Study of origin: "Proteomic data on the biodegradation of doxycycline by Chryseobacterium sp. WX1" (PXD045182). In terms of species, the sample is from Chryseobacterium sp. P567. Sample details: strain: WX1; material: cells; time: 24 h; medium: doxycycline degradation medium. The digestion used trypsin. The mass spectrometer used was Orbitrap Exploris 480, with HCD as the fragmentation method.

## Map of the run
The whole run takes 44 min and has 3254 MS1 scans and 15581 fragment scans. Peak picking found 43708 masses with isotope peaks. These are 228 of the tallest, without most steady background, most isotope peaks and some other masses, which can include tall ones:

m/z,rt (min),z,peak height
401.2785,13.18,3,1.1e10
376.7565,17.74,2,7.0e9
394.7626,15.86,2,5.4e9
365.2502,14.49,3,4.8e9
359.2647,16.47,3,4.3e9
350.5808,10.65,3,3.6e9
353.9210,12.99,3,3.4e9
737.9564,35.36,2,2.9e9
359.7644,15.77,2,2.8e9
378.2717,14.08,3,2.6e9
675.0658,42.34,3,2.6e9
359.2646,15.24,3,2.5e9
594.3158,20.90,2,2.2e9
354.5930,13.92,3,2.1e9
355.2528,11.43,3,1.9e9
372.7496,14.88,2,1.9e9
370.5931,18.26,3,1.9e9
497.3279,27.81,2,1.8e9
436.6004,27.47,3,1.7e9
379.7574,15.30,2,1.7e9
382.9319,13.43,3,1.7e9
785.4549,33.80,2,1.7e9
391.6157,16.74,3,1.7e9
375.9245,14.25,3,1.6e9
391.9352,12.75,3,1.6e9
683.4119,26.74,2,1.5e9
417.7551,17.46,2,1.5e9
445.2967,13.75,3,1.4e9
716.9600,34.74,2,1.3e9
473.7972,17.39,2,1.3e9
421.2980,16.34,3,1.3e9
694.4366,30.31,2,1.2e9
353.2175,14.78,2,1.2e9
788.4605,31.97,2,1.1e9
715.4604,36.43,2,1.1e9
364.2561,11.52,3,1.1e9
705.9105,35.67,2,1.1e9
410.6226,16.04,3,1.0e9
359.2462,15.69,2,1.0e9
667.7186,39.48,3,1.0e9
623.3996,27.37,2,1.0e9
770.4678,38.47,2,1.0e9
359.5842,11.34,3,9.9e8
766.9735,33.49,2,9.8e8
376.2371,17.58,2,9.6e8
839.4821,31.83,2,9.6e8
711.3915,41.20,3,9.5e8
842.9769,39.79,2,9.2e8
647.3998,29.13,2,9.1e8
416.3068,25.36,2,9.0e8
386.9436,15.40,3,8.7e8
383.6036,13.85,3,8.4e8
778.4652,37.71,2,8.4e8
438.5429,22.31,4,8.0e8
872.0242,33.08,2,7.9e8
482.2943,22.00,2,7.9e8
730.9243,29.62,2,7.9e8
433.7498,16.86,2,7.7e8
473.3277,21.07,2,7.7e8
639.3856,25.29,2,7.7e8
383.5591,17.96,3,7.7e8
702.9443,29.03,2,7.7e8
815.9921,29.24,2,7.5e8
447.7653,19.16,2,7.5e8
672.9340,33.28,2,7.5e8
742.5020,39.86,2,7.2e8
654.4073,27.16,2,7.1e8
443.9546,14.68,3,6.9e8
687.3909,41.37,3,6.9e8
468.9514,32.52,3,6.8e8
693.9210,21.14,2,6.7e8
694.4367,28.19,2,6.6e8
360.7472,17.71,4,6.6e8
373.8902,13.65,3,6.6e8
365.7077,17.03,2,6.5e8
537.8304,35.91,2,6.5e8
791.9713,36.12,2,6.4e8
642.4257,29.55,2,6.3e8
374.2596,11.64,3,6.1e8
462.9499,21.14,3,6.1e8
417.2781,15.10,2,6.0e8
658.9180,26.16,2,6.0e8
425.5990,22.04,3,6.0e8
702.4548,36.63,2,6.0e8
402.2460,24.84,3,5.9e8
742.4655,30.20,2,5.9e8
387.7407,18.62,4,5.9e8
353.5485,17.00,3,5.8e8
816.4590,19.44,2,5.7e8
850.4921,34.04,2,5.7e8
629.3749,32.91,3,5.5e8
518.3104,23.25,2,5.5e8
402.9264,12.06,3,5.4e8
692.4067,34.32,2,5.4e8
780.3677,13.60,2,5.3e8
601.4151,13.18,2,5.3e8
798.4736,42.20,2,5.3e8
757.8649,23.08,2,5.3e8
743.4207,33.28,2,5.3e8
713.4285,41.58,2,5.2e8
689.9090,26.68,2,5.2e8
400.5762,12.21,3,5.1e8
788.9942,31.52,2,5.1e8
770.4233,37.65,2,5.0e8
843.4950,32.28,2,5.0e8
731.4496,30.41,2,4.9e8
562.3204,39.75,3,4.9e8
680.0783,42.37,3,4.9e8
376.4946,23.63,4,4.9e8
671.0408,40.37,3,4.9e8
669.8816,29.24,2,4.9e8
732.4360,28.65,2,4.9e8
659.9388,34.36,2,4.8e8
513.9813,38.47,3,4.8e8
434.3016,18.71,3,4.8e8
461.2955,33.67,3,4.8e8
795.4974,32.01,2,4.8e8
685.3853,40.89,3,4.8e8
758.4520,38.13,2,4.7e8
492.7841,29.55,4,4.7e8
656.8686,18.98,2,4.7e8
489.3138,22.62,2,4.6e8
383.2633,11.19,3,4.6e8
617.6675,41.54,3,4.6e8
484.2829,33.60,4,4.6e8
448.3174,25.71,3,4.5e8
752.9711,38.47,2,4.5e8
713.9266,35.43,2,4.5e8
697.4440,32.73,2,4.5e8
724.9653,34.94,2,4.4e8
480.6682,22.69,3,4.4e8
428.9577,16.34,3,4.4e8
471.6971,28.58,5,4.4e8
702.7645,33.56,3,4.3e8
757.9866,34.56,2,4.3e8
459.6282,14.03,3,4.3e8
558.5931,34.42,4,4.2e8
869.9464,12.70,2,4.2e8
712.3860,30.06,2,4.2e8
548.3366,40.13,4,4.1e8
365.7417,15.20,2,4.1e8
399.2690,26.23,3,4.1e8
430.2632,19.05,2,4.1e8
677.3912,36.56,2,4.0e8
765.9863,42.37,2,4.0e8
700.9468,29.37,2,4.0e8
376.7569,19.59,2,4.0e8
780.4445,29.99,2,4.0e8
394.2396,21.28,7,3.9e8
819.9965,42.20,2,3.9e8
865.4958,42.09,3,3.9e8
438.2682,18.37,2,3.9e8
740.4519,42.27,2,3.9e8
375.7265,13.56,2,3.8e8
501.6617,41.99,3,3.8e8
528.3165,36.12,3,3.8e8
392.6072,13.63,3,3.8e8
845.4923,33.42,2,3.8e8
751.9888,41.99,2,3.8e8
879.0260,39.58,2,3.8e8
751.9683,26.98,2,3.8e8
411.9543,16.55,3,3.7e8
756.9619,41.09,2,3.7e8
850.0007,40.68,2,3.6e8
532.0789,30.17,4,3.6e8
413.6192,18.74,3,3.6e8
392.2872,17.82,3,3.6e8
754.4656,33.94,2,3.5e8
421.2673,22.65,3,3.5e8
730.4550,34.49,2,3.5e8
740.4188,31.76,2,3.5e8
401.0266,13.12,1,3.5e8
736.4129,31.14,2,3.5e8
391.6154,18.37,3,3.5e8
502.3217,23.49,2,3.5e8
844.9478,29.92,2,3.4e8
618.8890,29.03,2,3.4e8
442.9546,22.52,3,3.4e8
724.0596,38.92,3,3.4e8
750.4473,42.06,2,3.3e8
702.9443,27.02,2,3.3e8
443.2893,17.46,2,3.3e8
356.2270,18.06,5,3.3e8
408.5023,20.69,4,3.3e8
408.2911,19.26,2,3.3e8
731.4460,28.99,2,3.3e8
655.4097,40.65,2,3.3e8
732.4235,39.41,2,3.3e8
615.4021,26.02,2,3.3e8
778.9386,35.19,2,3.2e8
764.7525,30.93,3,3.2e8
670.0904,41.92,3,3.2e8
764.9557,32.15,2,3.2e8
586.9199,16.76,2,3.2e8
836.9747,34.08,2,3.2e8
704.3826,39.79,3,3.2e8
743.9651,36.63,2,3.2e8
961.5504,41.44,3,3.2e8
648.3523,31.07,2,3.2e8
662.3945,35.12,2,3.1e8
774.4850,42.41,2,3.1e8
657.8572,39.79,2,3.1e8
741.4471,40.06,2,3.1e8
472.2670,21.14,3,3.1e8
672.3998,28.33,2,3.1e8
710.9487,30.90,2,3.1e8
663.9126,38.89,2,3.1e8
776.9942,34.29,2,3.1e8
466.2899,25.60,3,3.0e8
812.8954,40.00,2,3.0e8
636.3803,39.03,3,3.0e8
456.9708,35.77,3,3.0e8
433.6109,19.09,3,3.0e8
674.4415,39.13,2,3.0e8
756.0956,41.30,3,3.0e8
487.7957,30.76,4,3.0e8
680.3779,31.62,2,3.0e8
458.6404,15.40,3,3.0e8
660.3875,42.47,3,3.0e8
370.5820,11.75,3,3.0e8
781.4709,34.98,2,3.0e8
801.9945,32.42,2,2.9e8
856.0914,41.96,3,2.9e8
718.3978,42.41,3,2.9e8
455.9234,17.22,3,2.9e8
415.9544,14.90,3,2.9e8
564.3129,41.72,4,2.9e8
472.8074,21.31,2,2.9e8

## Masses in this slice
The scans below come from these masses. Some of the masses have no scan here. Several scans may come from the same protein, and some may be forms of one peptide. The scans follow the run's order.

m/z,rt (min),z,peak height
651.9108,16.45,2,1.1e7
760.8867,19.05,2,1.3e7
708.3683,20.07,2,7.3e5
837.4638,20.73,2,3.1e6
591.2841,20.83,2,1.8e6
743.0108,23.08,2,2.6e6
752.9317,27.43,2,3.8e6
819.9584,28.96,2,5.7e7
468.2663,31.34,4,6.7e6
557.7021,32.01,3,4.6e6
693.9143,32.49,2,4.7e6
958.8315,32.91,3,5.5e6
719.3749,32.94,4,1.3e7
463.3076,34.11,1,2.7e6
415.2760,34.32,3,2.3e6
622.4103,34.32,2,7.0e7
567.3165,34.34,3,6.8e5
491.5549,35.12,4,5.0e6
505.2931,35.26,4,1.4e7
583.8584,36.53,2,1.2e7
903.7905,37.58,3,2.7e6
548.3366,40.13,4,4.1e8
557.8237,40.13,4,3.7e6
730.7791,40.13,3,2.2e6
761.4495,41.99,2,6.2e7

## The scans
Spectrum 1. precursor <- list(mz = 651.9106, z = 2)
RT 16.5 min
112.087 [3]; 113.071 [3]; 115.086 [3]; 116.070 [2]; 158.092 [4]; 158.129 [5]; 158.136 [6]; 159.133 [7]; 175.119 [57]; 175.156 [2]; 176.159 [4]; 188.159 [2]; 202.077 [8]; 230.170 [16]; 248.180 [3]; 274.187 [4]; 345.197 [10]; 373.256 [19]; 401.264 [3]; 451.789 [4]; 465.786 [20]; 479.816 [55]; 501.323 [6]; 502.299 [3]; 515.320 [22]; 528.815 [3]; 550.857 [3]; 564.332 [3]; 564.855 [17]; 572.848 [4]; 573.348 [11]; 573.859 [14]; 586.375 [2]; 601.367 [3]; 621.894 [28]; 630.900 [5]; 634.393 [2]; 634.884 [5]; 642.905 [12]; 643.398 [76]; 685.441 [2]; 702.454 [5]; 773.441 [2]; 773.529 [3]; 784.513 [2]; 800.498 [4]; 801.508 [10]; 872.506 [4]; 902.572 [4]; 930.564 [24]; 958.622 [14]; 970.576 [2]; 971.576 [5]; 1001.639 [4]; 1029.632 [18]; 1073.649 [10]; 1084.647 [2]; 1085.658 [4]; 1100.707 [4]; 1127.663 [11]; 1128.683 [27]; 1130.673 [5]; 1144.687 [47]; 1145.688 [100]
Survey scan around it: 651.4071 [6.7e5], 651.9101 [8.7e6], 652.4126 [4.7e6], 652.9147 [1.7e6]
Peaks accounted for:
ion	m/z
y1 +R	175.12
y2 +V	274.19
y3 +V	373.26
y4 +E	502.30
y5 +V	601.37
y6 +K[+229.1629]	958.62
y6²⁺	479.82
b1 +[+229.1629]-D	345.20
b2 +K[+229.1629]	702.45
b4 +VE	930.56
b4²⁺	465.79
b5 +V	1029.63
b5²⁺	515.32
b6²⁺ +V	564.86
y1-NH3	158.09
a3	773.53
a4	902.57
a5	1001.64
precursor-H2O²⁺	642.91
precursor-NH3²⁺	643.40
internal K[+229.1629]VE	586.38
internal K[+229.1629]VEV	685.44
immonium R-NH3	112.09
intact tag	230.17
Best candidate: [+229.1629]-DK[+229.1629]VEVVR
Reliability: 0.99
Also possible: none found
Source protein: Polysaccharide biosynthesis protein (EU348_05115, A0A411DJQ9, Chryseobacterium indologenes)

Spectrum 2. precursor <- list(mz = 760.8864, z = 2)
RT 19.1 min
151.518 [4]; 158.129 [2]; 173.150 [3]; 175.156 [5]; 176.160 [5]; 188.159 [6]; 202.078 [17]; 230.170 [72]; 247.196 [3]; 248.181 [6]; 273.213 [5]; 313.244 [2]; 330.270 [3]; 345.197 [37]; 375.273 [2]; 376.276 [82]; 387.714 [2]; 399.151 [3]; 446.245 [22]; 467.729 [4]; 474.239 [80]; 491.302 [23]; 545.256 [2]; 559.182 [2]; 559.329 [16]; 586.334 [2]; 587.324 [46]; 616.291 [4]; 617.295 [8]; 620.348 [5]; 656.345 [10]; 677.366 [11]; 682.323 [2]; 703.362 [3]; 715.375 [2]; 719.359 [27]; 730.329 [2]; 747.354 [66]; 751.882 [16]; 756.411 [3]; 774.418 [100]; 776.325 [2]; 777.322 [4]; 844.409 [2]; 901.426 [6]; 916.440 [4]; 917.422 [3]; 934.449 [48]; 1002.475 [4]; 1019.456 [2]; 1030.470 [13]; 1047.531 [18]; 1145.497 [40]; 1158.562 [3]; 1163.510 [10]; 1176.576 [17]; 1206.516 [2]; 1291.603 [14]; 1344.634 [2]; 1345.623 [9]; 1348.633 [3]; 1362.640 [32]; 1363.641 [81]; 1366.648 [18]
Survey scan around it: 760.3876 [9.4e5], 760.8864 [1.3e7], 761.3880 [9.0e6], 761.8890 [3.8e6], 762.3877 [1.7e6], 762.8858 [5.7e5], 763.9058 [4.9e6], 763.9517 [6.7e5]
Peaks accounted for:
ion	m/z
y1 +K[+229.1629]	376.28
y2 +D	491.30
y3 +E	620.35
y4 +G	677.37
y5 +P	774.42
y5²⁺	387.71
y6 +C[+57.0215]	934.45
y6²⁺	467.73
y7 +I	1047.53
y8 +E	1176.58
b1 +[+229.1629]-D	345.20
b2 +E	474.24
b3 +I	587.32
b4 +C[+57.0215]	747.35
b5 +P	844.41
b6 +G	901.43
b7 +E	1030.47
b8 +D	1145.50
y5-H2O	756.41
y6-H2O	916.44
y6-NH3	917.42
y8-H2O	1158.56
a2	446.25
a3	559.33
a4	719.36
a7	1002.48
precursor-H2O²⁺	751.88
internal PGED	399.15
intact tag	230.17
Best candidate: [+229.1629]-DEIC[+57.0215]PGEDK[+229.1629]
Reliability: 0.99
Also possible: none found
Source protein: Lysine--tRNA ligase (lysS, A0AAD0YZA9, Chryseobacterium indologenes)

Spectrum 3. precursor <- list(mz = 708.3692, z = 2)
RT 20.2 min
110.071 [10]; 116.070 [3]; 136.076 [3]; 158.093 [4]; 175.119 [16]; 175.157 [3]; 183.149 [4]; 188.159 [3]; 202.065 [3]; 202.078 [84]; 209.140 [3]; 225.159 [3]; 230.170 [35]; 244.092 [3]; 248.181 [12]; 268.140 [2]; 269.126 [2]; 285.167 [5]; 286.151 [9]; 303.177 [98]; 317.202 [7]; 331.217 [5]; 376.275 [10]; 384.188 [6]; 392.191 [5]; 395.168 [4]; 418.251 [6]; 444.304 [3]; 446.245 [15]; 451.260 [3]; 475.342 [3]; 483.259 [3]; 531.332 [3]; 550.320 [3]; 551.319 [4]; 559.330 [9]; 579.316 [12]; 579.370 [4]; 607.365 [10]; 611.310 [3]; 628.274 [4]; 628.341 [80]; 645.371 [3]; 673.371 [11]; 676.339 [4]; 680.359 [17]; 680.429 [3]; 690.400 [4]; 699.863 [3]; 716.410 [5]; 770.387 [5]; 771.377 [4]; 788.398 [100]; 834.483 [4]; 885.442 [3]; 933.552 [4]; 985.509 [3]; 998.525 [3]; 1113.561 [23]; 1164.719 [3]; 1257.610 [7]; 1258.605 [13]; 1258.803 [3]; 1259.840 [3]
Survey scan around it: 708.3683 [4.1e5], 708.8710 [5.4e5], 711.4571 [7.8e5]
Peaks accounted for:
ion	m/z
y1 +R	175.12
y2 +Q	303.18
y5 +PID	628.34
b1 +[+229.1629]-S	317.20
b2 +E	446.25
b3 +L	559.33
b4 +N	673.37
b5 +D	788.40
b8 +PID	1113.56
y1-NH3	158.09
y2-H2O	285.17
y2-NH3	286.15
y5-NH3	611.31
b5-H2O	770.39
b5-NH3	771.38
a2	418.25
a3	531.33
precursor-NH3²⁺	699.86
internal DQ	244.09
intact tag	230.17
Best candidate: [+229.1629]-SELNDPIDQR
Reliability: 0.99
Also possible: none found
Source protein: Lysine--tRNA ligase (lysS, A0AAD0YZA9, Chryseobacterium indologenes)

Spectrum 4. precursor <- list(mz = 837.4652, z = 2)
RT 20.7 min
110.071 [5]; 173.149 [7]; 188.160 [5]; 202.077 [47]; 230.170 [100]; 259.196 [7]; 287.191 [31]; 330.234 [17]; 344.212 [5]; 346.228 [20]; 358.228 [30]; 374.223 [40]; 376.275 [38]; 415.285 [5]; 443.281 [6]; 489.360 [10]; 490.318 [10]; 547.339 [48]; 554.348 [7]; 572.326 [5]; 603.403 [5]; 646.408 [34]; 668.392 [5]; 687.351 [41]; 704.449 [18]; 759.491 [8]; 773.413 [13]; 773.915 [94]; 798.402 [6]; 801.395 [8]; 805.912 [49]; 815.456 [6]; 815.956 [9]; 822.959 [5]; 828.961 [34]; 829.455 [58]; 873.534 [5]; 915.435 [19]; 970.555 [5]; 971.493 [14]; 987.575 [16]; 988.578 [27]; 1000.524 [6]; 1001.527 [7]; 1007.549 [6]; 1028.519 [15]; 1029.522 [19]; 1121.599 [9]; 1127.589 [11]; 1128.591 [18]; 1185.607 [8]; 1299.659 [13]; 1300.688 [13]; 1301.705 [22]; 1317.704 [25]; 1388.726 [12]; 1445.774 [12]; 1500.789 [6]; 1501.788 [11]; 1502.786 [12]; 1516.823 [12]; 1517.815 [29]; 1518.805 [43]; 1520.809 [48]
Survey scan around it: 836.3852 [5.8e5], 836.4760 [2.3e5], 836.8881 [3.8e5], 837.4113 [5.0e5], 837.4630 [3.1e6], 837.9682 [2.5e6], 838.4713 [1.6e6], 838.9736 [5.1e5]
Peaks accounted for:
ion	m/z
y1 +K[+229.1629]	376.28
y2 +N	490.32
y3 +G	547.34
y4 +V	646.41
y5 +I	759.49
y6 +N	873.53
y7 +N	987.58
b1 +[+229.1629]-G	287.19
b2 +S	374.22
b4 +PT	572.33
b5 +D	687.35
b6 +N	801.40
b7 +N	915.44
b8 +I	1028.52
b9 +V	1127.59
y7-NH3	970.56
a1	259.20
a2	346.23
a3	443.28
a8	1000.52
intact tag	230.17
a8 M+1	1001.53
b8 M+1	1029.52
Best candidate: [+229.1629]-GSPTDNNIVGNK[+229.1629]
Reliability: 0.99
Also possible: none found
Source protein: T9SS C-terminal target domain-containing protein (EU348_04270, A0A411DJD5, Chryseobacterium indologenes)

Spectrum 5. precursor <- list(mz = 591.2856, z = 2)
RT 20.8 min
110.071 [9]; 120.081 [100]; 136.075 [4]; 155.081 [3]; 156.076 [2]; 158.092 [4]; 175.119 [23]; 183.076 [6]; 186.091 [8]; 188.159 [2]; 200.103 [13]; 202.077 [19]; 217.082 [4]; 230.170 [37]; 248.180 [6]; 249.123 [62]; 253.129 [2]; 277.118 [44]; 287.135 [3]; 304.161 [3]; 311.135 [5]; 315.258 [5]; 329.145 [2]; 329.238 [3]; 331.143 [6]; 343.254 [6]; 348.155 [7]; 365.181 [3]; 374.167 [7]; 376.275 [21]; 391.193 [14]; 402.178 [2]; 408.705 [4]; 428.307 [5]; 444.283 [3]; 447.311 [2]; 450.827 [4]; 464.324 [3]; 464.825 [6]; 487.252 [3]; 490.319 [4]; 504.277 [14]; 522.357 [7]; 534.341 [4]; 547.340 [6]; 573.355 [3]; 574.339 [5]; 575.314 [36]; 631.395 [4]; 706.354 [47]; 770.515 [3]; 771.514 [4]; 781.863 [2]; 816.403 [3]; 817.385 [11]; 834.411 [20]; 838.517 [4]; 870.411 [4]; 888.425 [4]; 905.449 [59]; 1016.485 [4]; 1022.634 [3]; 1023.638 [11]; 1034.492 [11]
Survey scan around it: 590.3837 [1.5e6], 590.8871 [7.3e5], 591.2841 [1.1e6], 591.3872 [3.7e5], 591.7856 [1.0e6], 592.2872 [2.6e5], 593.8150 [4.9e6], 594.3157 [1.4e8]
Peaks accounted for:
ion	m/z
y1 +R	175.12
y2 +E	304.16
y3 +S	391.19
y4 +L	504.28
y5 +A	575.31
y6 +M	706.35
y7 +Q	834.41
y8 +A	905.45
y9 +E	1034.49
b2 +FE	277.12
b3 +A	348.16
y1-NH3	158.09
y2-NH3	287.14
y3-NH3	374.17
y4-NH3	487.25
y7-H2O	816.40
y7-NH3	817.39
y7-H2O²⁺	408.71
y8-NH3	888.43
y9-H2O	1016.49
a2	249.12
internal AQ	200.10
internal SE	217.08
internal EAQ-H2O	311.14
internal EAQ	329.15
internal AQM	331.14
internal AQMA	402.18
immonium F	120.08
Best candidate: FEAQMALSER
Reliability: 0.99
Also possible: none found
Source protein: Lysine--tRNA ligase (lysS, A0AAD0YZA9, Chryseobacterium indologenes)

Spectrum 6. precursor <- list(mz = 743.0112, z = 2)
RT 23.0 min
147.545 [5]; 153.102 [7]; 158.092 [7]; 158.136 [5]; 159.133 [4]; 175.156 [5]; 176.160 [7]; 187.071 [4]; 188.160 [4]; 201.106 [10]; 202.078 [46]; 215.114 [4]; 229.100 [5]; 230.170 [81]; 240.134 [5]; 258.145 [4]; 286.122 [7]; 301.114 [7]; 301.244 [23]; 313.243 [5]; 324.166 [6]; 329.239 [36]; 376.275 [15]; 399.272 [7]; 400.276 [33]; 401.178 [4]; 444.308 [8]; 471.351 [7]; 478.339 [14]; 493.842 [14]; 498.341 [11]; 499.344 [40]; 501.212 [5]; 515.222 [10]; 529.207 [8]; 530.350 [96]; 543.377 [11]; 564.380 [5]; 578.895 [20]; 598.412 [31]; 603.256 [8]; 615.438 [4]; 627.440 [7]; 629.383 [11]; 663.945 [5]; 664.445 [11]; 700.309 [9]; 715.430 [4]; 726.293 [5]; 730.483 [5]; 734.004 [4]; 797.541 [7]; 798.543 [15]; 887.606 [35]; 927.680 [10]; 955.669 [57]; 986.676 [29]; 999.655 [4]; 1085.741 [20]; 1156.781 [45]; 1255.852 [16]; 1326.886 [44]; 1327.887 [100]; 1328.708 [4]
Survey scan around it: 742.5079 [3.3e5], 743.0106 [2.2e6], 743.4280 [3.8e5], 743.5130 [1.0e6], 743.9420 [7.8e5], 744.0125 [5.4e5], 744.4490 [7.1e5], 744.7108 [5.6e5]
Peaks accounted for:
ion	m/z
y1 +K[+229.1629]	376.28
y3 +PG	530.35
y4 +K[+229.1629]	887.61
y4²⁺	444.31
y5 +V	986.68
y5²⁺	493.84
y6 +V	1085.74
y6²⁺	543.38
y7 +A	1156.78
y7²⁺	578.90
b1 +[+229.1629]-V	329.24
b2 +A	400.28
b3 +V	499.34
b4 +V	598.41
b5 +K[+229.1629]	955.67
b5²⁺	478.34
a1	301.24
a3	471.35
a5	927.68
precursor-H2O²⁺	734.00
internal AVVK[+229.1629]	627.44
intact tag	230.17
Best candidate: [+229.1629]-VAVVK[+229.1629]PGK[+229.1629]
Reliability: 0.99
Also possible: none found
Source protein: Large ribosomal subunit protein uL16 (rplP, A0A411DNG4, Chryseobacterium indologenes)

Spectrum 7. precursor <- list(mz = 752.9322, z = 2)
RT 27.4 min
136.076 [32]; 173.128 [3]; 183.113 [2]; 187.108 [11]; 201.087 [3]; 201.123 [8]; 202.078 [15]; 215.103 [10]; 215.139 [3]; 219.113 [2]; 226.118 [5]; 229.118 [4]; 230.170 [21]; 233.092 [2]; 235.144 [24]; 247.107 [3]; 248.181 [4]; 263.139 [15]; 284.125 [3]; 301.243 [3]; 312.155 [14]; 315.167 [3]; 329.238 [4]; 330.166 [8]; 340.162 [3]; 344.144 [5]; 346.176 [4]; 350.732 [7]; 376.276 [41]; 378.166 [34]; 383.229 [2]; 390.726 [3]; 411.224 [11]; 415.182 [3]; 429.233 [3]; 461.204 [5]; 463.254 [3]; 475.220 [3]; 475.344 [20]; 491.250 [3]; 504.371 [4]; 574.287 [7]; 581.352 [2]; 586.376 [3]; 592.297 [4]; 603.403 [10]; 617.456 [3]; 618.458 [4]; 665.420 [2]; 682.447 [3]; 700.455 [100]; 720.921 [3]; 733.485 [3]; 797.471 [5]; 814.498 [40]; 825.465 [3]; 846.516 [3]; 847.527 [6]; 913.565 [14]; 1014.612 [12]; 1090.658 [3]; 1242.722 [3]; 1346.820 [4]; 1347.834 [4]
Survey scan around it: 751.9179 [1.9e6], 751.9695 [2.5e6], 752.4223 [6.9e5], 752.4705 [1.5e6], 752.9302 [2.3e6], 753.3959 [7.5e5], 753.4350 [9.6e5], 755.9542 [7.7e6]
Peaks accounted for:
ion	m/z
y1 +K[+229.1629]	376.28
y2 +V	475.34
y3 +Q	603.40
y4 +P	700.46
y5 +N	814.50
y6 +V	913.57
y7 +T	1014.61
y9 +DL	1242.72
b2 +YV	263.14
b3 +D	378.17
b4 +L	491.25
b5 +T	592.30
y3-NH3	586.38
y4-H2O	682.45
y5-NH3	797.47
b5-H2O	574.29
a2	235.14
a4	463.25
internal TV-CO	173.13
internal TV-H2O	183.11
internal VD-CO	187.11
internal TV	201.12
internal VD	215.10
internal LT	215.14
internal PQ	226.12
internal DL	229.12
internal DLT-H2O	312.16
internal TVN	315.17
internal DLT	330.17
internal NPQ	340.16
internal VDLT	429.23
immonium Y	136.08
intact tag	230.17
Best candidate: YVDLTVNPQVK[+229.1629]
Reliability: 0.99
Also possible: none found
Source protein: Lysine--tRNA ligase (lysS, A0AAD0YZA9, Chryseobacterium indologenes)

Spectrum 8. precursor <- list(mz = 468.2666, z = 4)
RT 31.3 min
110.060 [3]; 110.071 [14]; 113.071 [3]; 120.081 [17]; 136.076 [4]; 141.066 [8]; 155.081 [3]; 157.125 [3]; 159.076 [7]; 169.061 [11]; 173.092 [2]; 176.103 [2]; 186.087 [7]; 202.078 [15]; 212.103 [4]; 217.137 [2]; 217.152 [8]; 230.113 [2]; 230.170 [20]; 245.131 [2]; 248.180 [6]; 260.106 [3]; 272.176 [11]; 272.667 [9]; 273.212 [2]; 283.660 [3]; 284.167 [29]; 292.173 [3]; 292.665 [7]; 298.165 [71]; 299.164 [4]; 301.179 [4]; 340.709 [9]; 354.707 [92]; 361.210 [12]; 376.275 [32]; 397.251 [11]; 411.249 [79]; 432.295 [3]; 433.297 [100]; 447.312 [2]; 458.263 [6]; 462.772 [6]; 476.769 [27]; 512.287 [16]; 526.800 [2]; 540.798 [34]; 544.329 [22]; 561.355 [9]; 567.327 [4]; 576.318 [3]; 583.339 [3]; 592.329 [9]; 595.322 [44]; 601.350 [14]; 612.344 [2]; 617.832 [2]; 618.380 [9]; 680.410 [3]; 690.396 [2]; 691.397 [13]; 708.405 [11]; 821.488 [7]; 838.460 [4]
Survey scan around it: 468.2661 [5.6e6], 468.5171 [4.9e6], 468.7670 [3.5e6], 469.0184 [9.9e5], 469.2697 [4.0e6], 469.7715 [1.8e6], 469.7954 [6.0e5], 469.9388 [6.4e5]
Peaks accounted for:
ion	m/z
y1 +K[+229.1629]	376.28
y2 +G	433.30
y2²⁺	217.15
y3 +Q	561.36
y4 +G	618.38
b1 +[+229.1629]-M	361.21
b2 +P	458.26
b3 +H	595.32
b3²⁺	298.17
b4 +L	708.41
b4²⁺	354.71
b5 +L	821.49
b5²⁺	411.25
b6²⁺ +M	476.77
b7²⁺ +A	512.29
b8²⁺ +G	540.80
b9²⁺ +A	576.32
y3-NH3	544.33
y3-NH3²⁺	272.67
y4-NH3	601.35
y4-NH3²⁺	301.18
b4-H2O	690.40
b10-H2O²⁺	617.83
a3	567.33
a4	680.41
internal TG-H2O	141.07
internal AT-H2O	155.08
internal TG	159.08
internal AT	173.09
internal GQ	186.09
internal GAT-H2O	212.10
internal LM-CO	217.14
internal GAT	230.11
internal LM	245.13
internal MAG	260.11
internal PHLLM	592.33
immonium H	110.07
intact tag	230.17
Best candidate: [+229.1629]-MPHLLMAGATGQGK[+229.1629]
Reliability: 0.99
Also possible: none found
Source protein: DNA translocase FtsK (EU348_22085, A0A411DTH7, Chryseobacterium indologenes)

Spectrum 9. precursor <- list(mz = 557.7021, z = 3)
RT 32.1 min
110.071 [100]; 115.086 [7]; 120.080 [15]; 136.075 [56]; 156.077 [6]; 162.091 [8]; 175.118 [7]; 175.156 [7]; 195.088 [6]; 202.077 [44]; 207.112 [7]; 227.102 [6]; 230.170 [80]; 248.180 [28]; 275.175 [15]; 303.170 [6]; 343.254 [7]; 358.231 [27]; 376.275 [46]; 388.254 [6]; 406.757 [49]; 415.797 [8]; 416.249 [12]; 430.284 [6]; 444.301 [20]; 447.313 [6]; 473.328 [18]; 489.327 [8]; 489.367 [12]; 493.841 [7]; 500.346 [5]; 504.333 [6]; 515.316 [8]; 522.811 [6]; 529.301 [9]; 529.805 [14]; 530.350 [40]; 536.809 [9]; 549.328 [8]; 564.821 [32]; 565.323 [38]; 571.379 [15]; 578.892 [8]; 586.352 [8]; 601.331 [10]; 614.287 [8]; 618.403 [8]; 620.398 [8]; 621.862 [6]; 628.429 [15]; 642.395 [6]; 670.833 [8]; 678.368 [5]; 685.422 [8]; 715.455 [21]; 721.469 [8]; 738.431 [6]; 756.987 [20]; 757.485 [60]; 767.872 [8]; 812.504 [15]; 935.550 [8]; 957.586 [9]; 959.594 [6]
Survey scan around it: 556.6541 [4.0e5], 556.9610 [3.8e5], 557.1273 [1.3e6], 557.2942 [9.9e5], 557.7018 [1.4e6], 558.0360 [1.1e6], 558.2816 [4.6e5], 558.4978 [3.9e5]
Against scan 6, the neutral mass is about 186.08 Da heavier. Shared peaks include scan 6's y1, y3, y5²⁺ and y7²⁺. Shifted by that mass, divided by the ion's charge: that scan's b1 to 515.32 (b2 here), b2 to 586.35 (b3 here), b3 to 685.42 (b4 here), b5²⁺ to 571.38 (b6²⁺ here).
Peaks accounted for:
ion	m/z
y1 +K[+229.1629]	376.28
y3 +PG	530.35
y5²⁺ +VK[+229.1629]	493.84
y7²⁺ +AV	578.89
y8²⁺ +V	628.43
b1 +[+229.1629]-W	416.25
b2 +V	515.32
b3 +A	586.35
b4 +V	685.42
b6²⁺ +VK[+229.1629]	571.38
a1	388.25
intact tag	230.17
Best candidate: [+229.1629]-WVAVVK[+229.1629]PGK[+229.1629]
Reliability: 0.98
Also possible: none found
Source protein: Large ribosomal subunit protein uL16 (rplP, A0A411DNG4, Chryseobacterium indologenes)

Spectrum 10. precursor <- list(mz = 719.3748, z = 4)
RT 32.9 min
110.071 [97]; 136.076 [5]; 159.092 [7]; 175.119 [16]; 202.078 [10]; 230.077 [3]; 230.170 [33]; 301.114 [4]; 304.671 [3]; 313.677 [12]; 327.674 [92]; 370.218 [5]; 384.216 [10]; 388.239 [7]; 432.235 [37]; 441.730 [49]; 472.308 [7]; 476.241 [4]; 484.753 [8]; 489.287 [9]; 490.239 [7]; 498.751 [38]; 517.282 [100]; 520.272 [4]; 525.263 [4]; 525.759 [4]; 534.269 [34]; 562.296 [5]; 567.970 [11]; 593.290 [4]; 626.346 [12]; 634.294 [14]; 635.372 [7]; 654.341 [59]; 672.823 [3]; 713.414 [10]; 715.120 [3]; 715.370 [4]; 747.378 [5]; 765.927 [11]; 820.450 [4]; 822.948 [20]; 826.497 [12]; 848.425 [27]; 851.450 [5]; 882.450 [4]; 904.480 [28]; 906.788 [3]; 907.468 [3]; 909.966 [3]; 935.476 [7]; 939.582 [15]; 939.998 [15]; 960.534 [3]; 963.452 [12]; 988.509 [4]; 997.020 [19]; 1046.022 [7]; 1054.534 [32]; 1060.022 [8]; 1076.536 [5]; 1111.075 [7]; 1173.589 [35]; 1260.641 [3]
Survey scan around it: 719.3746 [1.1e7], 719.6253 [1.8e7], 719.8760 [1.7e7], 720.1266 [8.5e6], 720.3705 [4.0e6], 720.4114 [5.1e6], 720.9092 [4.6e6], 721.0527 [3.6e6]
Peaks accounted for:
ion	m/z
y1 +R	175.12
y3 +WA	432.24
y5 +SD	634.29
y6 +I	747.38
y7 +T	848.43
y8 +D	963.45
y9 +L	1076.54
y10 +P	1173.59
y11²⁺ +K[+229.1629]	765.93
y12²⁺ +N	822.95
y13²⁺ +Y	904.48
y14²⁺ +A	940.00
y15²⁺ +N	997.02
y16²⁺ +D	1054.53
y17²⁺ +I	1111.08
b2 +[+229.1629]-SA	388.24
b3 +E	517.28
b4 +H	654.34
b4²⁺	327.67
b5²⁺ +I	384.22
b6 +D	882.45
b6²⁺	441.73
b7²⁺ +N	498.75
b8²⁺ +A	534.27
b10²⁺ +YN	672.82
b11²⁺ +K[+229.1629]	851.45
b11³⁺	567.97
y15-NH3²⁺	988.51
y16-NH3²⁺	1046.02
b7-NH3²⁺	490.24
b8-H2O²⁺	525.26
b8-NH3²⁺	525.76
a3	489.29
a4	626.35
precursor-NH3⁴⁺	715.12
internal DN	230.08
internal DNA	301.11
internal NK[+229.1629]	472.31
internal YNK[+229.1629]	635.37
immonium H	110.07
immonium Y	136.08
immonium W	159.09
intact tag	230.17
precursor-NH3⁴⁺ M+1	715.37
Best candidate: [+229.1629]-SAEHIDNAYNK[+229.1629]PLDTISDWAR
Reliability: 0.99
Also possible: none found
Source protein: MBL fold metallo-hydrolase (EU348_13680, A0A411DP71, Chryseobacterium indologenes)

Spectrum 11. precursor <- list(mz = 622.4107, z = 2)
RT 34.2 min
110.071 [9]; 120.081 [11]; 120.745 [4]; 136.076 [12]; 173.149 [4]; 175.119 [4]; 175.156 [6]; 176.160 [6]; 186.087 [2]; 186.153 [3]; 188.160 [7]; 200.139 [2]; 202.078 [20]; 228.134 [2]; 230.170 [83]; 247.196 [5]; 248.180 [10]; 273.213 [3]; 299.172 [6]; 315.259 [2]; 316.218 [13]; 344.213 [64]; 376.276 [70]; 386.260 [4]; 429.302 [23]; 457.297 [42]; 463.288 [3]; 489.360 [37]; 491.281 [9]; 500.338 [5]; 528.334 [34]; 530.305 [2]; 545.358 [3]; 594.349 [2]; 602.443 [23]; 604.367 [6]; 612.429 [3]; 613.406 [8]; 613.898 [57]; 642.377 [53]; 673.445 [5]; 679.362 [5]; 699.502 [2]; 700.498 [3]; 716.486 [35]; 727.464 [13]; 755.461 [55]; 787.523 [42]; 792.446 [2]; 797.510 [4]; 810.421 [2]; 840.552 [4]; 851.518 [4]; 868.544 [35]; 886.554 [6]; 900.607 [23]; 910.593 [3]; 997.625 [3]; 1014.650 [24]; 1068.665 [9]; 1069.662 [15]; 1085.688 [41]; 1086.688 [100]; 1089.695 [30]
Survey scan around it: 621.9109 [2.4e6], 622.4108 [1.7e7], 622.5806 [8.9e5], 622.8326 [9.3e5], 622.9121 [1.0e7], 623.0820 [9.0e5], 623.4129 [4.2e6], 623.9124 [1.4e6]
Peaks accounted for:
ion	m/z
y1 +K[+229.1629]	376.28
y2 +I	489.36
y3 +L	602.44
y4 +N	716.49
y5 +A	787.52
y6 +L	900.61
b1 +[+229.1629]-N	344.21
b2 +L	457.30
b3 +A	528.33
b4 +N	642.38
b5 +L	755.46
b6 +I	868.54
b6-NH3	851.52
a1	316.22
a2	429.30
a3	500.34
a5	727.46
a6	840.55
precursor-H2O²⁺	613.41
precursor-NH3²⁺	613.90
internal AN	186.09
internal NL-CO	200.14
internal NL	228.13
internal LAN	299.17
intact tag	230.17
Best candidate: [+229.1629]-NLANLIK[+229.1629]
Reliability: 0.90
Also possible: none found
Source protein: NAD(P)/FAD-dependent oxidoreductase (EU348_12960, A0A411DNY6, Chryseobacterium indologenes)

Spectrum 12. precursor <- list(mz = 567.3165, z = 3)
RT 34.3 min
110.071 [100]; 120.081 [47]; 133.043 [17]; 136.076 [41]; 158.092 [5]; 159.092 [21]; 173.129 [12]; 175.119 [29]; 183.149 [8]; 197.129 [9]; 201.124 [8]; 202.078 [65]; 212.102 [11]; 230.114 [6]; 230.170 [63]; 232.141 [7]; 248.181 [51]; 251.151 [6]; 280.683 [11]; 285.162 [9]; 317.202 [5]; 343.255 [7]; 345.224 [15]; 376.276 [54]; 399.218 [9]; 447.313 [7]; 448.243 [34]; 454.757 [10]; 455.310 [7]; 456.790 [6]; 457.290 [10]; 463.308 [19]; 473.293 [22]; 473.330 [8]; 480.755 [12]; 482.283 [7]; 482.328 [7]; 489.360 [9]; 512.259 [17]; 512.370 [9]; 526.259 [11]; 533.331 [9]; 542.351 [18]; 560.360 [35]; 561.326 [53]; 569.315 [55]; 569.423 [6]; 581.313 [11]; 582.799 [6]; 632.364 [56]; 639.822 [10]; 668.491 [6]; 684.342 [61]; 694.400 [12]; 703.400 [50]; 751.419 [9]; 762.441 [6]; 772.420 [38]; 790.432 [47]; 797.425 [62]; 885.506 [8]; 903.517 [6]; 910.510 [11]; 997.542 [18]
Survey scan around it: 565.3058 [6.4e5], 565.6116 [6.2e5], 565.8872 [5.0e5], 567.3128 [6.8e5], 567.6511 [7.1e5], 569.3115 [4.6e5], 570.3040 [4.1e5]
Peaks accounted for:
ion	m/z
y1 +R	175.12
y3 +GI	345.22
y4 +H	482.28
y5 +S	569.32
y5²⁺	285.16
y6 +N[+0.9840]	684.34
y7 +L	797.43
y7²⁺	399.22
y8 +I	910.51
y9 +S	997.54
b1 +[+229.1629]-S	317.20
b2 +M	448.24
b3 +I	561.33
b4 +A	632.36
b5 +A	703.40
b6 +S	790.43
b7 +I	903.52
y1-NH3	158.09
b6-H2O	772.42
b7-H2O	885.51
a3	533.33
a6	762.44
internal SI-CO	173.13
internal SI	201.12
internal AAS-H2O	212.10
internal AAS	230.11
immonium H	110.07
intact tag	230.17
Best candidate: [+229.1629]-SMIAASILN[+0.9840]SHGIR
Reliability: 0.99
Also possible: none found
Source protein: MBL fold metallo-hydrolase (EU348_13680, A0A411DP71, Chryseobacterium indologenes)

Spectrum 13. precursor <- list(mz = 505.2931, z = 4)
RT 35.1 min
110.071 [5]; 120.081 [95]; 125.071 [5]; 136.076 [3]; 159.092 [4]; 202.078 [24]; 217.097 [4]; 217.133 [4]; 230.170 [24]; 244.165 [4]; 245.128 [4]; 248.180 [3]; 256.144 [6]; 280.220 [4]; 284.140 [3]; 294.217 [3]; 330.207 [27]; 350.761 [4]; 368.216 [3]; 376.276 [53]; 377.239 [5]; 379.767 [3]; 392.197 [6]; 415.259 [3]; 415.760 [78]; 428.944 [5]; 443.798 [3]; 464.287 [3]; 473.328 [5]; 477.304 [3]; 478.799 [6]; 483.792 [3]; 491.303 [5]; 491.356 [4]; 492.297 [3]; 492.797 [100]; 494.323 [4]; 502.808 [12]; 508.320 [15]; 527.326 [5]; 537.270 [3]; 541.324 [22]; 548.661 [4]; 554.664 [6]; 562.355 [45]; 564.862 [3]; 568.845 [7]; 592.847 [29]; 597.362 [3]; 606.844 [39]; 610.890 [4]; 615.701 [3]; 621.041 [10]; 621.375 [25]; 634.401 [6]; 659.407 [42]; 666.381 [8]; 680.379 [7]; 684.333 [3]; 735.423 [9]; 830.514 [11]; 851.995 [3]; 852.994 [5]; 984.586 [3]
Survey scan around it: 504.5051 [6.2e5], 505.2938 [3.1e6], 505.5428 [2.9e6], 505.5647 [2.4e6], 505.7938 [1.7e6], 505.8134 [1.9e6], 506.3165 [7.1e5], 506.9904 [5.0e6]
Peaks accounted for:
ion	m/z
y1 +K[+229.1629]	376.28
y2 +W	562.36
y3 +P	659.41
y3²⁺	330.21
b1²⁺ +[+229.1629]-K[+229.1629]	294.22
b3 +QD	830.51
b3²⁺	415.76
b4²⁺ +P	464.29
b5 +G	984.59
b5²⁺	492.80
b6²⁺ +P	541.32
b7²⁺ +M	606.84
b8²⁺ +F	680.38
b5-H2O²⁺	483.79
internal FP-CO	217.13
internal FP	245.13
internal PW-CO	256.14
internal PW	284.14
immonium F	120.08
immonium W	159.09
intact tag	230.17
Best candidate: [+229.1629]-K[+229.1629]QDPGPMFPWK[+229.1629]
Reliability: 0.99
Also possible: none found
Source protein: N-acetylmuramoyl-L-alanine amidase (AOB46_20050, A0A0N0ZW36, Chryseobacterium indologenes)

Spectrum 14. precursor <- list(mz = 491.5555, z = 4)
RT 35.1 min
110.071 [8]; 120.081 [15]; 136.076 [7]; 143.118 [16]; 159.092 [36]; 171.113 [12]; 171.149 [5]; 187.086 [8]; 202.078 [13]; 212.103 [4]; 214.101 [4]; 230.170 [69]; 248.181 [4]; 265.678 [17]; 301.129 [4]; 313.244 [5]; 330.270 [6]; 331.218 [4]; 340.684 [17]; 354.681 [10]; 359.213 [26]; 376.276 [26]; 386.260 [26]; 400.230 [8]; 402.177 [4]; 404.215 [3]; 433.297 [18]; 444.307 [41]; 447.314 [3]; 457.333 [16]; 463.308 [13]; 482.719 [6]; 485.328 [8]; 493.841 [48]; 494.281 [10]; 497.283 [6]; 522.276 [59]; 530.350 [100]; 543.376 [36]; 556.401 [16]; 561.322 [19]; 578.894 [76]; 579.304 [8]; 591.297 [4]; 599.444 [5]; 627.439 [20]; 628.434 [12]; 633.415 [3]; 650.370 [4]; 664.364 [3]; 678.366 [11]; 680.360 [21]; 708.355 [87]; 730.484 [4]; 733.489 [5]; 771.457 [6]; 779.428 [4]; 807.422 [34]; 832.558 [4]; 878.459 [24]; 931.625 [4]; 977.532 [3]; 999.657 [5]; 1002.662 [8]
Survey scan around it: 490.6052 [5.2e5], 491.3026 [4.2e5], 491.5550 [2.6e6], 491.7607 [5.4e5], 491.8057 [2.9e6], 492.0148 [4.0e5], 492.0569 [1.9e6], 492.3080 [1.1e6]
Against scan 9, this peptide measures about 292.11 Da heavier. The peaks in common include that scan's y1, y3, y5²⁺, y7²⁺ and y8²⁺. Shifted by that mass: that scan's b1 to 708.36 (b3 here), b2 to 807.42 (b4 here), b3 to 878.46 (b5 here), b4 to 977.53 (b6 here).
Peaks accounted for:
ion	m/z
y1 +K[+229.1629]	376.28
y2 +G	433.30
y3 +P	530.35
y3²⁺	265.68
y4²⁺ +K[+229.1629]	444.31
y5²⁺ +V	493.84
y6²⁺ +V	543.38
y7²⁺ +A	578.89
y8²⁺ +V	628.43
b1 +[+229.1629]-E	359.21
b2 +Y	522.28
b3 +W	708.36
b4 +V	807.42
b5 +A	878.46
b6 +V	977.53
y5-NH3²⁺	485.33
a1	331.22
a2	494.28
a3	680.36
a4	779.43
internal VA-CO	143.12
internal VA	171.11
internal VK[+229.1629]	457.33
internal VVK[+229.1629]	556.40
internal AVVK[+229.1629]	627.44
immonium Y	136.08
immonium W	159.09
intact tag	230.17
Best candidate: [+229.1629]-EYWVAVVK[+229.1629]PGK[+229.1629]
Reliability: 0.99
Also possible: none found
Source protein: Large ribosomal subunit protein uL16 (rplP, A0A411DNG4, Chryseobacterium indologenes)

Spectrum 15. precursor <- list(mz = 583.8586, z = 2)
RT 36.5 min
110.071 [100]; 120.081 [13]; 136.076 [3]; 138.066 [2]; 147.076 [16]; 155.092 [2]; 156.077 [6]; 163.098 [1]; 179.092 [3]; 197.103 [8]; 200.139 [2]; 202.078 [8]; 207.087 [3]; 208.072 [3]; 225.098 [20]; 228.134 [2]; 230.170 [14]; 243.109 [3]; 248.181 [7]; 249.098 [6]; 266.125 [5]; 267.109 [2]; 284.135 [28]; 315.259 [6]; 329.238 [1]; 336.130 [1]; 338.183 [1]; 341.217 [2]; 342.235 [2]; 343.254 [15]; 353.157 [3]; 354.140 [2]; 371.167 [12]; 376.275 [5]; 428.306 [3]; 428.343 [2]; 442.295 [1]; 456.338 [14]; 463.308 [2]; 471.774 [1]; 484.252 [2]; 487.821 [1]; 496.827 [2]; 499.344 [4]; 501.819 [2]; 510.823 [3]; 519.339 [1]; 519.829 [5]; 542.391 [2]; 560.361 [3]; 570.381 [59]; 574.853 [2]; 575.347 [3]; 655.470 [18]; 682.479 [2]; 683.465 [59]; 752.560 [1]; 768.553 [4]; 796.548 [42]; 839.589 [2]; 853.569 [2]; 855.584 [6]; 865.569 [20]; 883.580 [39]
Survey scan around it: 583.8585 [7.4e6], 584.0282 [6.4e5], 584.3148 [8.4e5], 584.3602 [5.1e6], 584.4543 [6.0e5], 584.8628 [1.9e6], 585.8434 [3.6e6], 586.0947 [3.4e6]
Peaks accounted for:
ion	m/z
y1 +Q	147.08
y2 +H	284.14
y3 +S	371.17
y4 +L	484.25
b1 +[+229.1629]-L	343.25
b2 +I	456.34
b3 +N	570.38
b4 +I	683.47
b5 +L	796.55
b6 +S	883.58
b7²⁺ +H	510.82
y2-H2O	266.13
y2-NH3	267.11
y3-H2O	353.16
y3-NH3	354.14
b6-H2O	865.57
b7-H2O²⁺	501.82
a1	315.26
a2	428.34
a3	542.39
a4	655.47
a5	768.55
a6	855.58
precursor-H2O²⁺	574.85
precursor-NH3²⁺	575.35
internal SH-CO	197.10
internal IN-CO	200.14
internal SH-H2O	207.09
internal SH	225.10
internal IN	228.13
internal LSH	338.18
internal INI	341.22
immonium H	110.07
intact tag	230.17
Best candidate: [+229.1629]-LINILSHQ
Reliability: 0.99
Also possible: none found
Source protein: Glyoxalase (EU348_09730, A0A411DMC7, Chryseobacterium indologenes)

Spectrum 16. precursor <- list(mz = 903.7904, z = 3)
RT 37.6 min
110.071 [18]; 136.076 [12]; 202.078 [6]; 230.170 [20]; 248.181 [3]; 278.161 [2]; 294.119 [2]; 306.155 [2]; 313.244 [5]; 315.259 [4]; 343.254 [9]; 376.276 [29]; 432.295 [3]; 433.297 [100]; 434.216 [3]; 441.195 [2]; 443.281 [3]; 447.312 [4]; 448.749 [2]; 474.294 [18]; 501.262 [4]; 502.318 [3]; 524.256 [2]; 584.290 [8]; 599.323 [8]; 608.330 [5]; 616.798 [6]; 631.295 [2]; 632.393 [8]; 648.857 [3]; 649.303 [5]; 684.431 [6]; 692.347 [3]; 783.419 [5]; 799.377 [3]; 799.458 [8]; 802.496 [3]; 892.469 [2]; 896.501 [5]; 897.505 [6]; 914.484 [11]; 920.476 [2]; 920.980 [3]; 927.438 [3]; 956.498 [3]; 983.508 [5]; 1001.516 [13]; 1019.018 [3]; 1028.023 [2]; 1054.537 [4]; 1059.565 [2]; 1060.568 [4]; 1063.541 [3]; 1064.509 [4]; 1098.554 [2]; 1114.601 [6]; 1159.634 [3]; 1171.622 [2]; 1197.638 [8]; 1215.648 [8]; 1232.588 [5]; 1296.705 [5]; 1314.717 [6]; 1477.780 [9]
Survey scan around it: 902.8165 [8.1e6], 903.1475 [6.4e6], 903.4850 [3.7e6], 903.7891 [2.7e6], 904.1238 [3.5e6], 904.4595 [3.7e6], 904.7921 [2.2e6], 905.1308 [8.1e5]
Peaks accounted for:
ion	m/z
y1 +K[+229.1629]	376.28
y2 +G	433.30
y3 +C[+47.9847]	584.29
y6 +GSA	799.38
y8 +GA	927.44
y11 +PAH	1232.59
y11²⁺	616.80
b1 +[+229.1629]-I	343.25
b2 +M	474.29
b4 +PL	684.43
b5 +D	799.46
b6 +D	914.48
b7 +S	1001.52
b8 +I	1114.60
b9 +T	1215.65
b10 +V	1314.72
b11 +Y	1477.78
b15²⁺	920.48
b18²⁺ +AGS	1028.02
b19²⁺ +A	1063.54
b7-H2O	983.51
b9-H2O	1197.64
b10-H2O	1296.71
b18-H2O²⁺	1019.02
b19-H2O²⁺	1054.54
a1	315.26
internal PAH	306.16
internal PAHGA	434.22
internal PLDD	441.20
immonium H	110.07
immonium Y	136.08
intact tag	230.17
b15²⁺ M+1	920.98
Best candidate: [+229.1629]-IMPLDDSITVYPAHGAGSAC[+47.9847]GK[+229.1629]
Reliability: 0.90
Also possible: none found
Source protein: MBL fold metallo-hydrolase (EU348_13680, A0A411DP71, Chryseobacterium indologenes)

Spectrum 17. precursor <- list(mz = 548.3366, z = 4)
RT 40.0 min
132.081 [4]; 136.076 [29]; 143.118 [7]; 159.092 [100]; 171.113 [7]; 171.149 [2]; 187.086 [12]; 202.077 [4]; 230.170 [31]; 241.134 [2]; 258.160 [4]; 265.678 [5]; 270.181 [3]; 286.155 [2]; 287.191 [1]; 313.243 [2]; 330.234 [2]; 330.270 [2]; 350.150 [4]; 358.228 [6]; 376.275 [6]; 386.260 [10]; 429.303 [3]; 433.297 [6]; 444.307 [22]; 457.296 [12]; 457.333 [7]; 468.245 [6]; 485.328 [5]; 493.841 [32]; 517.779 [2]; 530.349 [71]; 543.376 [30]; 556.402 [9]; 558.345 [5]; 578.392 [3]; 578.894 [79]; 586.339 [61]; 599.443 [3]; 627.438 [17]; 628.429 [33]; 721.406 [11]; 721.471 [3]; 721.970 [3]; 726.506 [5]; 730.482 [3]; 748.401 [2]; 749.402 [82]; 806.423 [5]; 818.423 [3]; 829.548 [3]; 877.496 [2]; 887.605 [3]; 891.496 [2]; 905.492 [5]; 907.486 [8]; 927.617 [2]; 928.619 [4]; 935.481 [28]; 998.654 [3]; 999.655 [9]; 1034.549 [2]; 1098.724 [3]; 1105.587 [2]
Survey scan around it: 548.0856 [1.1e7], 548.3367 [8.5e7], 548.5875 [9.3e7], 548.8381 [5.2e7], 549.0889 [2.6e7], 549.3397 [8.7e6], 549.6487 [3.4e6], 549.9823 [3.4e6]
Relative to scan 14, the neutral mass is about 227.12 Da heavier. The peaks in common include scan 14's y2, y3, y3²⁺, y4²⁺, y5²⁺, y6²⁺, y7²⁺ and y8²⁺. Shifted by that mass: scan 14's b1 to 586.34 (b4 here), b2 to 749.40 (b5 here), b3 to 935.48 (b6 here), b4 to 1034.55 (b7 here), b5 to 1105.59 (b8 here).
Peaks accounted for:
ion	m/z
y1 +K[+229.1629]	376.28
y2 +G	433.30
y3 +P	530.35
y3²⁺	265.68
y4 +K[+229.1629]	887.61
y4²⁺	444.31
y5²⁺ +V	493.84
y6²⁺ +V	543.38
y7²⁺ +A	578.89
y8²⁺ +V	628.43
y9²⁺ +W	721.47
b1 +[+229.1629]-G	287.19
b2 +A	358.23
b3 +V	457.30
b4 +E	586.34
b5 +Y	749.40
b6 +W	935.48
b7 +V	1034.55
b8 +A	1105.59
y5-NH3²⁺	485.33
a2	330.23
a3	429.30
a4	558.35
a5	721.41
a6	907.49
internal AV-CO	143.12
internal AV	171.11
internal WV-CO	258.16
internal VAV	270.18
internal WV	286.16
internal YW	350.15
internal VK[+229.1629]	457.33
internal VVK[+229.1629]	556.40
internal AVVK[+229.1629]	627.44
immonium Y	136.08
immonium W	159.09
intact tag	230.17
y9²⁺ M+1	721.97
Best candidate: [+229.1629]-GAVEYWVAVVK[+229.1629]PGK[+229.1629]
Reliability: 0.99
Also possible: none found
Source protein: Large ribosomal subunit protein uL16 (rplP, A0A411DNG4, Chryseobacterium indologenes)

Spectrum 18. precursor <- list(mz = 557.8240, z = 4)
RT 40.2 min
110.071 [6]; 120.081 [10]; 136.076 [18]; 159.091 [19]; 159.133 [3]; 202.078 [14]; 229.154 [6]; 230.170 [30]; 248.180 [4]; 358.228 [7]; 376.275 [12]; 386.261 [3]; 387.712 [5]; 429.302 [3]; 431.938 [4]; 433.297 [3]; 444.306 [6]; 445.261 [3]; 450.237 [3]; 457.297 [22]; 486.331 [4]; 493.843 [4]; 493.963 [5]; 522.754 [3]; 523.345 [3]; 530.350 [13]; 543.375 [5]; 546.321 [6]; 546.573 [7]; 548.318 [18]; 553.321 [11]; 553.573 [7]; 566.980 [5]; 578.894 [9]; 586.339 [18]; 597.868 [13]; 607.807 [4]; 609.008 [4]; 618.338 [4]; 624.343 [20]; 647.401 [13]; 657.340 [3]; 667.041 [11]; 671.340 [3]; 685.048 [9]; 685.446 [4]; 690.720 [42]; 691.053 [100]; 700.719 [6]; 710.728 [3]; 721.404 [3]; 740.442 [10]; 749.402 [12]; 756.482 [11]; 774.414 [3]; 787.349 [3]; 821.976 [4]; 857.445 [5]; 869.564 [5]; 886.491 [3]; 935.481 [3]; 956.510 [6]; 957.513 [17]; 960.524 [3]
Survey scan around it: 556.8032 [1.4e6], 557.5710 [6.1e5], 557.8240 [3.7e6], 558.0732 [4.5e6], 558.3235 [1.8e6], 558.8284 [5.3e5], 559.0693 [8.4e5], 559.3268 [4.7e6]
Peaks accounted for: no ion series assigned
Best candidate: no reliable match

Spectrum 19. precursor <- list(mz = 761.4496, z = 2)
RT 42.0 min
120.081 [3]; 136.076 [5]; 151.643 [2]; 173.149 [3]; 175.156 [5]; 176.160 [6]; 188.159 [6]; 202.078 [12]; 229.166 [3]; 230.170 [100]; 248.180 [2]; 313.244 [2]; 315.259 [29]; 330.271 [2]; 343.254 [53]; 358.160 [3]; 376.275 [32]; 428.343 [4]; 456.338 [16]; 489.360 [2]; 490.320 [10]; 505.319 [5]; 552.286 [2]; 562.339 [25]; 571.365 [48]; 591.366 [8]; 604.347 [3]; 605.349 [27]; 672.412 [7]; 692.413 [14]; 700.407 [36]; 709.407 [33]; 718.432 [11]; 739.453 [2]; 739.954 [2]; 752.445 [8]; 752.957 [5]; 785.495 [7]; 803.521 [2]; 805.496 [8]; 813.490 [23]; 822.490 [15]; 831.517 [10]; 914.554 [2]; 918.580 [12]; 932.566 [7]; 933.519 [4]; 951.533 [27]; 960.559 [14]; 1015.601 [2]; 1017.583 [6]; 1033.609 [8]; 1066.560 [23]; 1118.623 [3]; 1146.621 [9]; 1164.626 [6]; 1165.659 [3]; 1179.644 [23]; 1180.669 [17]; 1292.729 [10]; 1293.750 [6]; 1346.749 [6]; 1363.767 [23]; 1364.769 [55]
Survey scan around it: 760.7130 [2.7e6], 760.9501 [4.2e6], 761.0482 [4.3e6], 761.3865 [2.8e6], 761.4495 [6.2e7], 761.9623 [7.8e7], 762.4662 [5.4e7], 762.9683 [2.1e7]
Peaks accounted for:
ion	m/z
y1 +K[+229.1629]	376.28
y2 +E	505.32
y3 +G	562.34
y4 +F	709.41
y5 +I	822.49
y6 +E	951.53
y7 +D	1066.56
y8 +I	1179.64
b1 +[+229.1629]-L	343.25
b2 +I	456.34
b3 +D	571.37
b4 +E	700.41
b5 +I	813.49
b6 +F	960.56
b7 +G	1017.58
b8 +E	1146.62
y6-H2O	933.52
a1	315.26
a2	428.34
a4	672.41
a5	785.50
a6	932.57
a8	1118.62
precursor-H2O²⁺	752.45
internal IDE	358.16
immonium F	120.08
intact tag	230.17
Best candidate: [+229.1629]-LIDEIFGEK[+229.1629]
Reliability: 0.99
Also possible: none found
Source protein: Lysine--tRNA ligase (lysS, A0AAD0YZA9, Chryseobacterium indologenes)

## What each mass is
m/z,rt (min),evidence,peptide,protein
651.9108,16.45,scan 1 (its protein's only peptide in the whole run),[+229.1629]-DK[+229.1629]VEVVR,Polysaccharide biosynthesis protein (A0A411DJQ9) (rests on one peptide)
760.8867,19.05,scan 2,[+229.1629]-DEIC[+57.0215]PGEDK[+229.1629],lysS
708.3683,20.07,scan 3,[+229.1629]-SELNDPIDQR,lysS
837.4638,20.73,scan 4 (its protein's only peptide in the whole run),[+229.1629]-GSPTDNNIVGNK[+229.1629],T9SS C-terminal target domain-containing protein (A0A411DJD5) (rests on one peptide)
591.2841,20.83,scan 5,FEAQMALSER,lysS
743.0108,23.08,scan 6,[+229.1629]-VAVVK[+229.1629]PGK[+229.1629],rplP
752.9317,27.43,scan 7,YVDLTVNPQVK[+229.1629],lysS
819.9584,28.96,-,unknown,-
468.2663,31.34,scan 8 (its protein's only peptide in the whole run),[+229.1629]-MPHLLMAGATGQGK[+229.1629],DNA translocase FtsK (A0A411DTH7) (rests on one peptide)
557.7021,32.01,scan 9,[+229.1629]-WVAVVK[+229.1629]PGK[+229.1629],rplP
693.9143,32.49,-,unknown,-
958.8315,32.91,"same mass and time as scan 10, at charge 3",[+229.1629]-SAEHIDNAYNK[+229.1629]PLDTISDWAR,MBL fold metallo-hydrolase (A0A411DP71)
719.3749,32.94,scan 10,[+229.1629]-SAEHIDNAYNK[+229.1629]PLDTISDWAR,MBL fold metallo-hydrolase (A0A411DP71)
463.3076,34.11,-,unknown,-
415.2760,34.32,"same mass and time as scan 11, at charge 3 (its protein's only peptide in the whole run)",[+229.1629]-NLANLIK[+229.1629],NAD(P)/FAD-dependent oxidoreductase (A0A411DNY6) (rests on one peptide)
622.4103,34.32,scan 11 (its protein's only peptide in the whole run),[+229.1629]-NLANLIK[+229.1629],NAD(P)/FAD-dependent oxidoreductase (A0A411DNY6) (rests on one peptide)
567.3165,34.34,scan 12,[+229.1629]-SMIAASILN[+0.9840]SHGIR,MBL fold metallo-hydrolase (A0A411DP71)
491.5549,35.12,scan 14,[+229.1629]-EYWVAVVK[+229.1629]PGK[+229.1629],rplP
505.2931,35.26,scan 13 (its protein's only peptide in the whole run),[+229.1629]-K[+229.1629]QDPGPMFPWK[+229.1629],N-acetylmuramoyl-L-alanine amidase (A0A0N0ZW36) (rests on one peptide)
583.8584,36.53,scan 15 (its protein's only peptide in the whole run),[+229.1629]-LINILSHQ,Glyoxalase (A0A411DMC7) (rests on one peptide)
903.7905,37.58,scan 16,[+229.1629]-IMPLDDSITVYPAHGAGSAC[+47.9847]GK[+229.1629],MBL fold metallo-hydrolase (A0A411DP71)
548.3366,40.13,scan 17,[+229.1629]-GAVEYWVAVVK[+229.1629]PGK[+229.1629],rplP
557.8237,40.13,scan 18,unknown,-
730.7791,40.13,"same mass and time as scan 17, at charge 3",[+229.1629]-GAVEYWVAVVK[+229.1629]PGK[+229.1629],rplP
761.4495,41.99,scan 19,[+229.1629]-LIDEIFGEK[+229.1629],lysS

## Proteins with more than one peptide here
- Scans 2, 3, 5, 7 and 19: 5 peptides of Lysine--tRNA ligase (lysS, A0AAD0YZA9, Chryseobacterium indologenes). These scans cover residues 83-91, 165-175, 363-371, 420-429 and 432-441 of its 565 residues.
- Scans 6, 9, 14 and 17: 4 peptides of Large ribosomal subunit protein uL16 (rplP, A0A411DNG4, Chryseobacterium indologenes). These scans cover residues 88-101 of its 141 residues.
- Scans 10, 12 and 16: 3 peptides of MBL fold metallo-hydrolase (EU348_13680, A0A411DP71, Chryseobacterium indologenes). These scans cover residues 169-190, 388-408 and 426-439 of its 469 residues.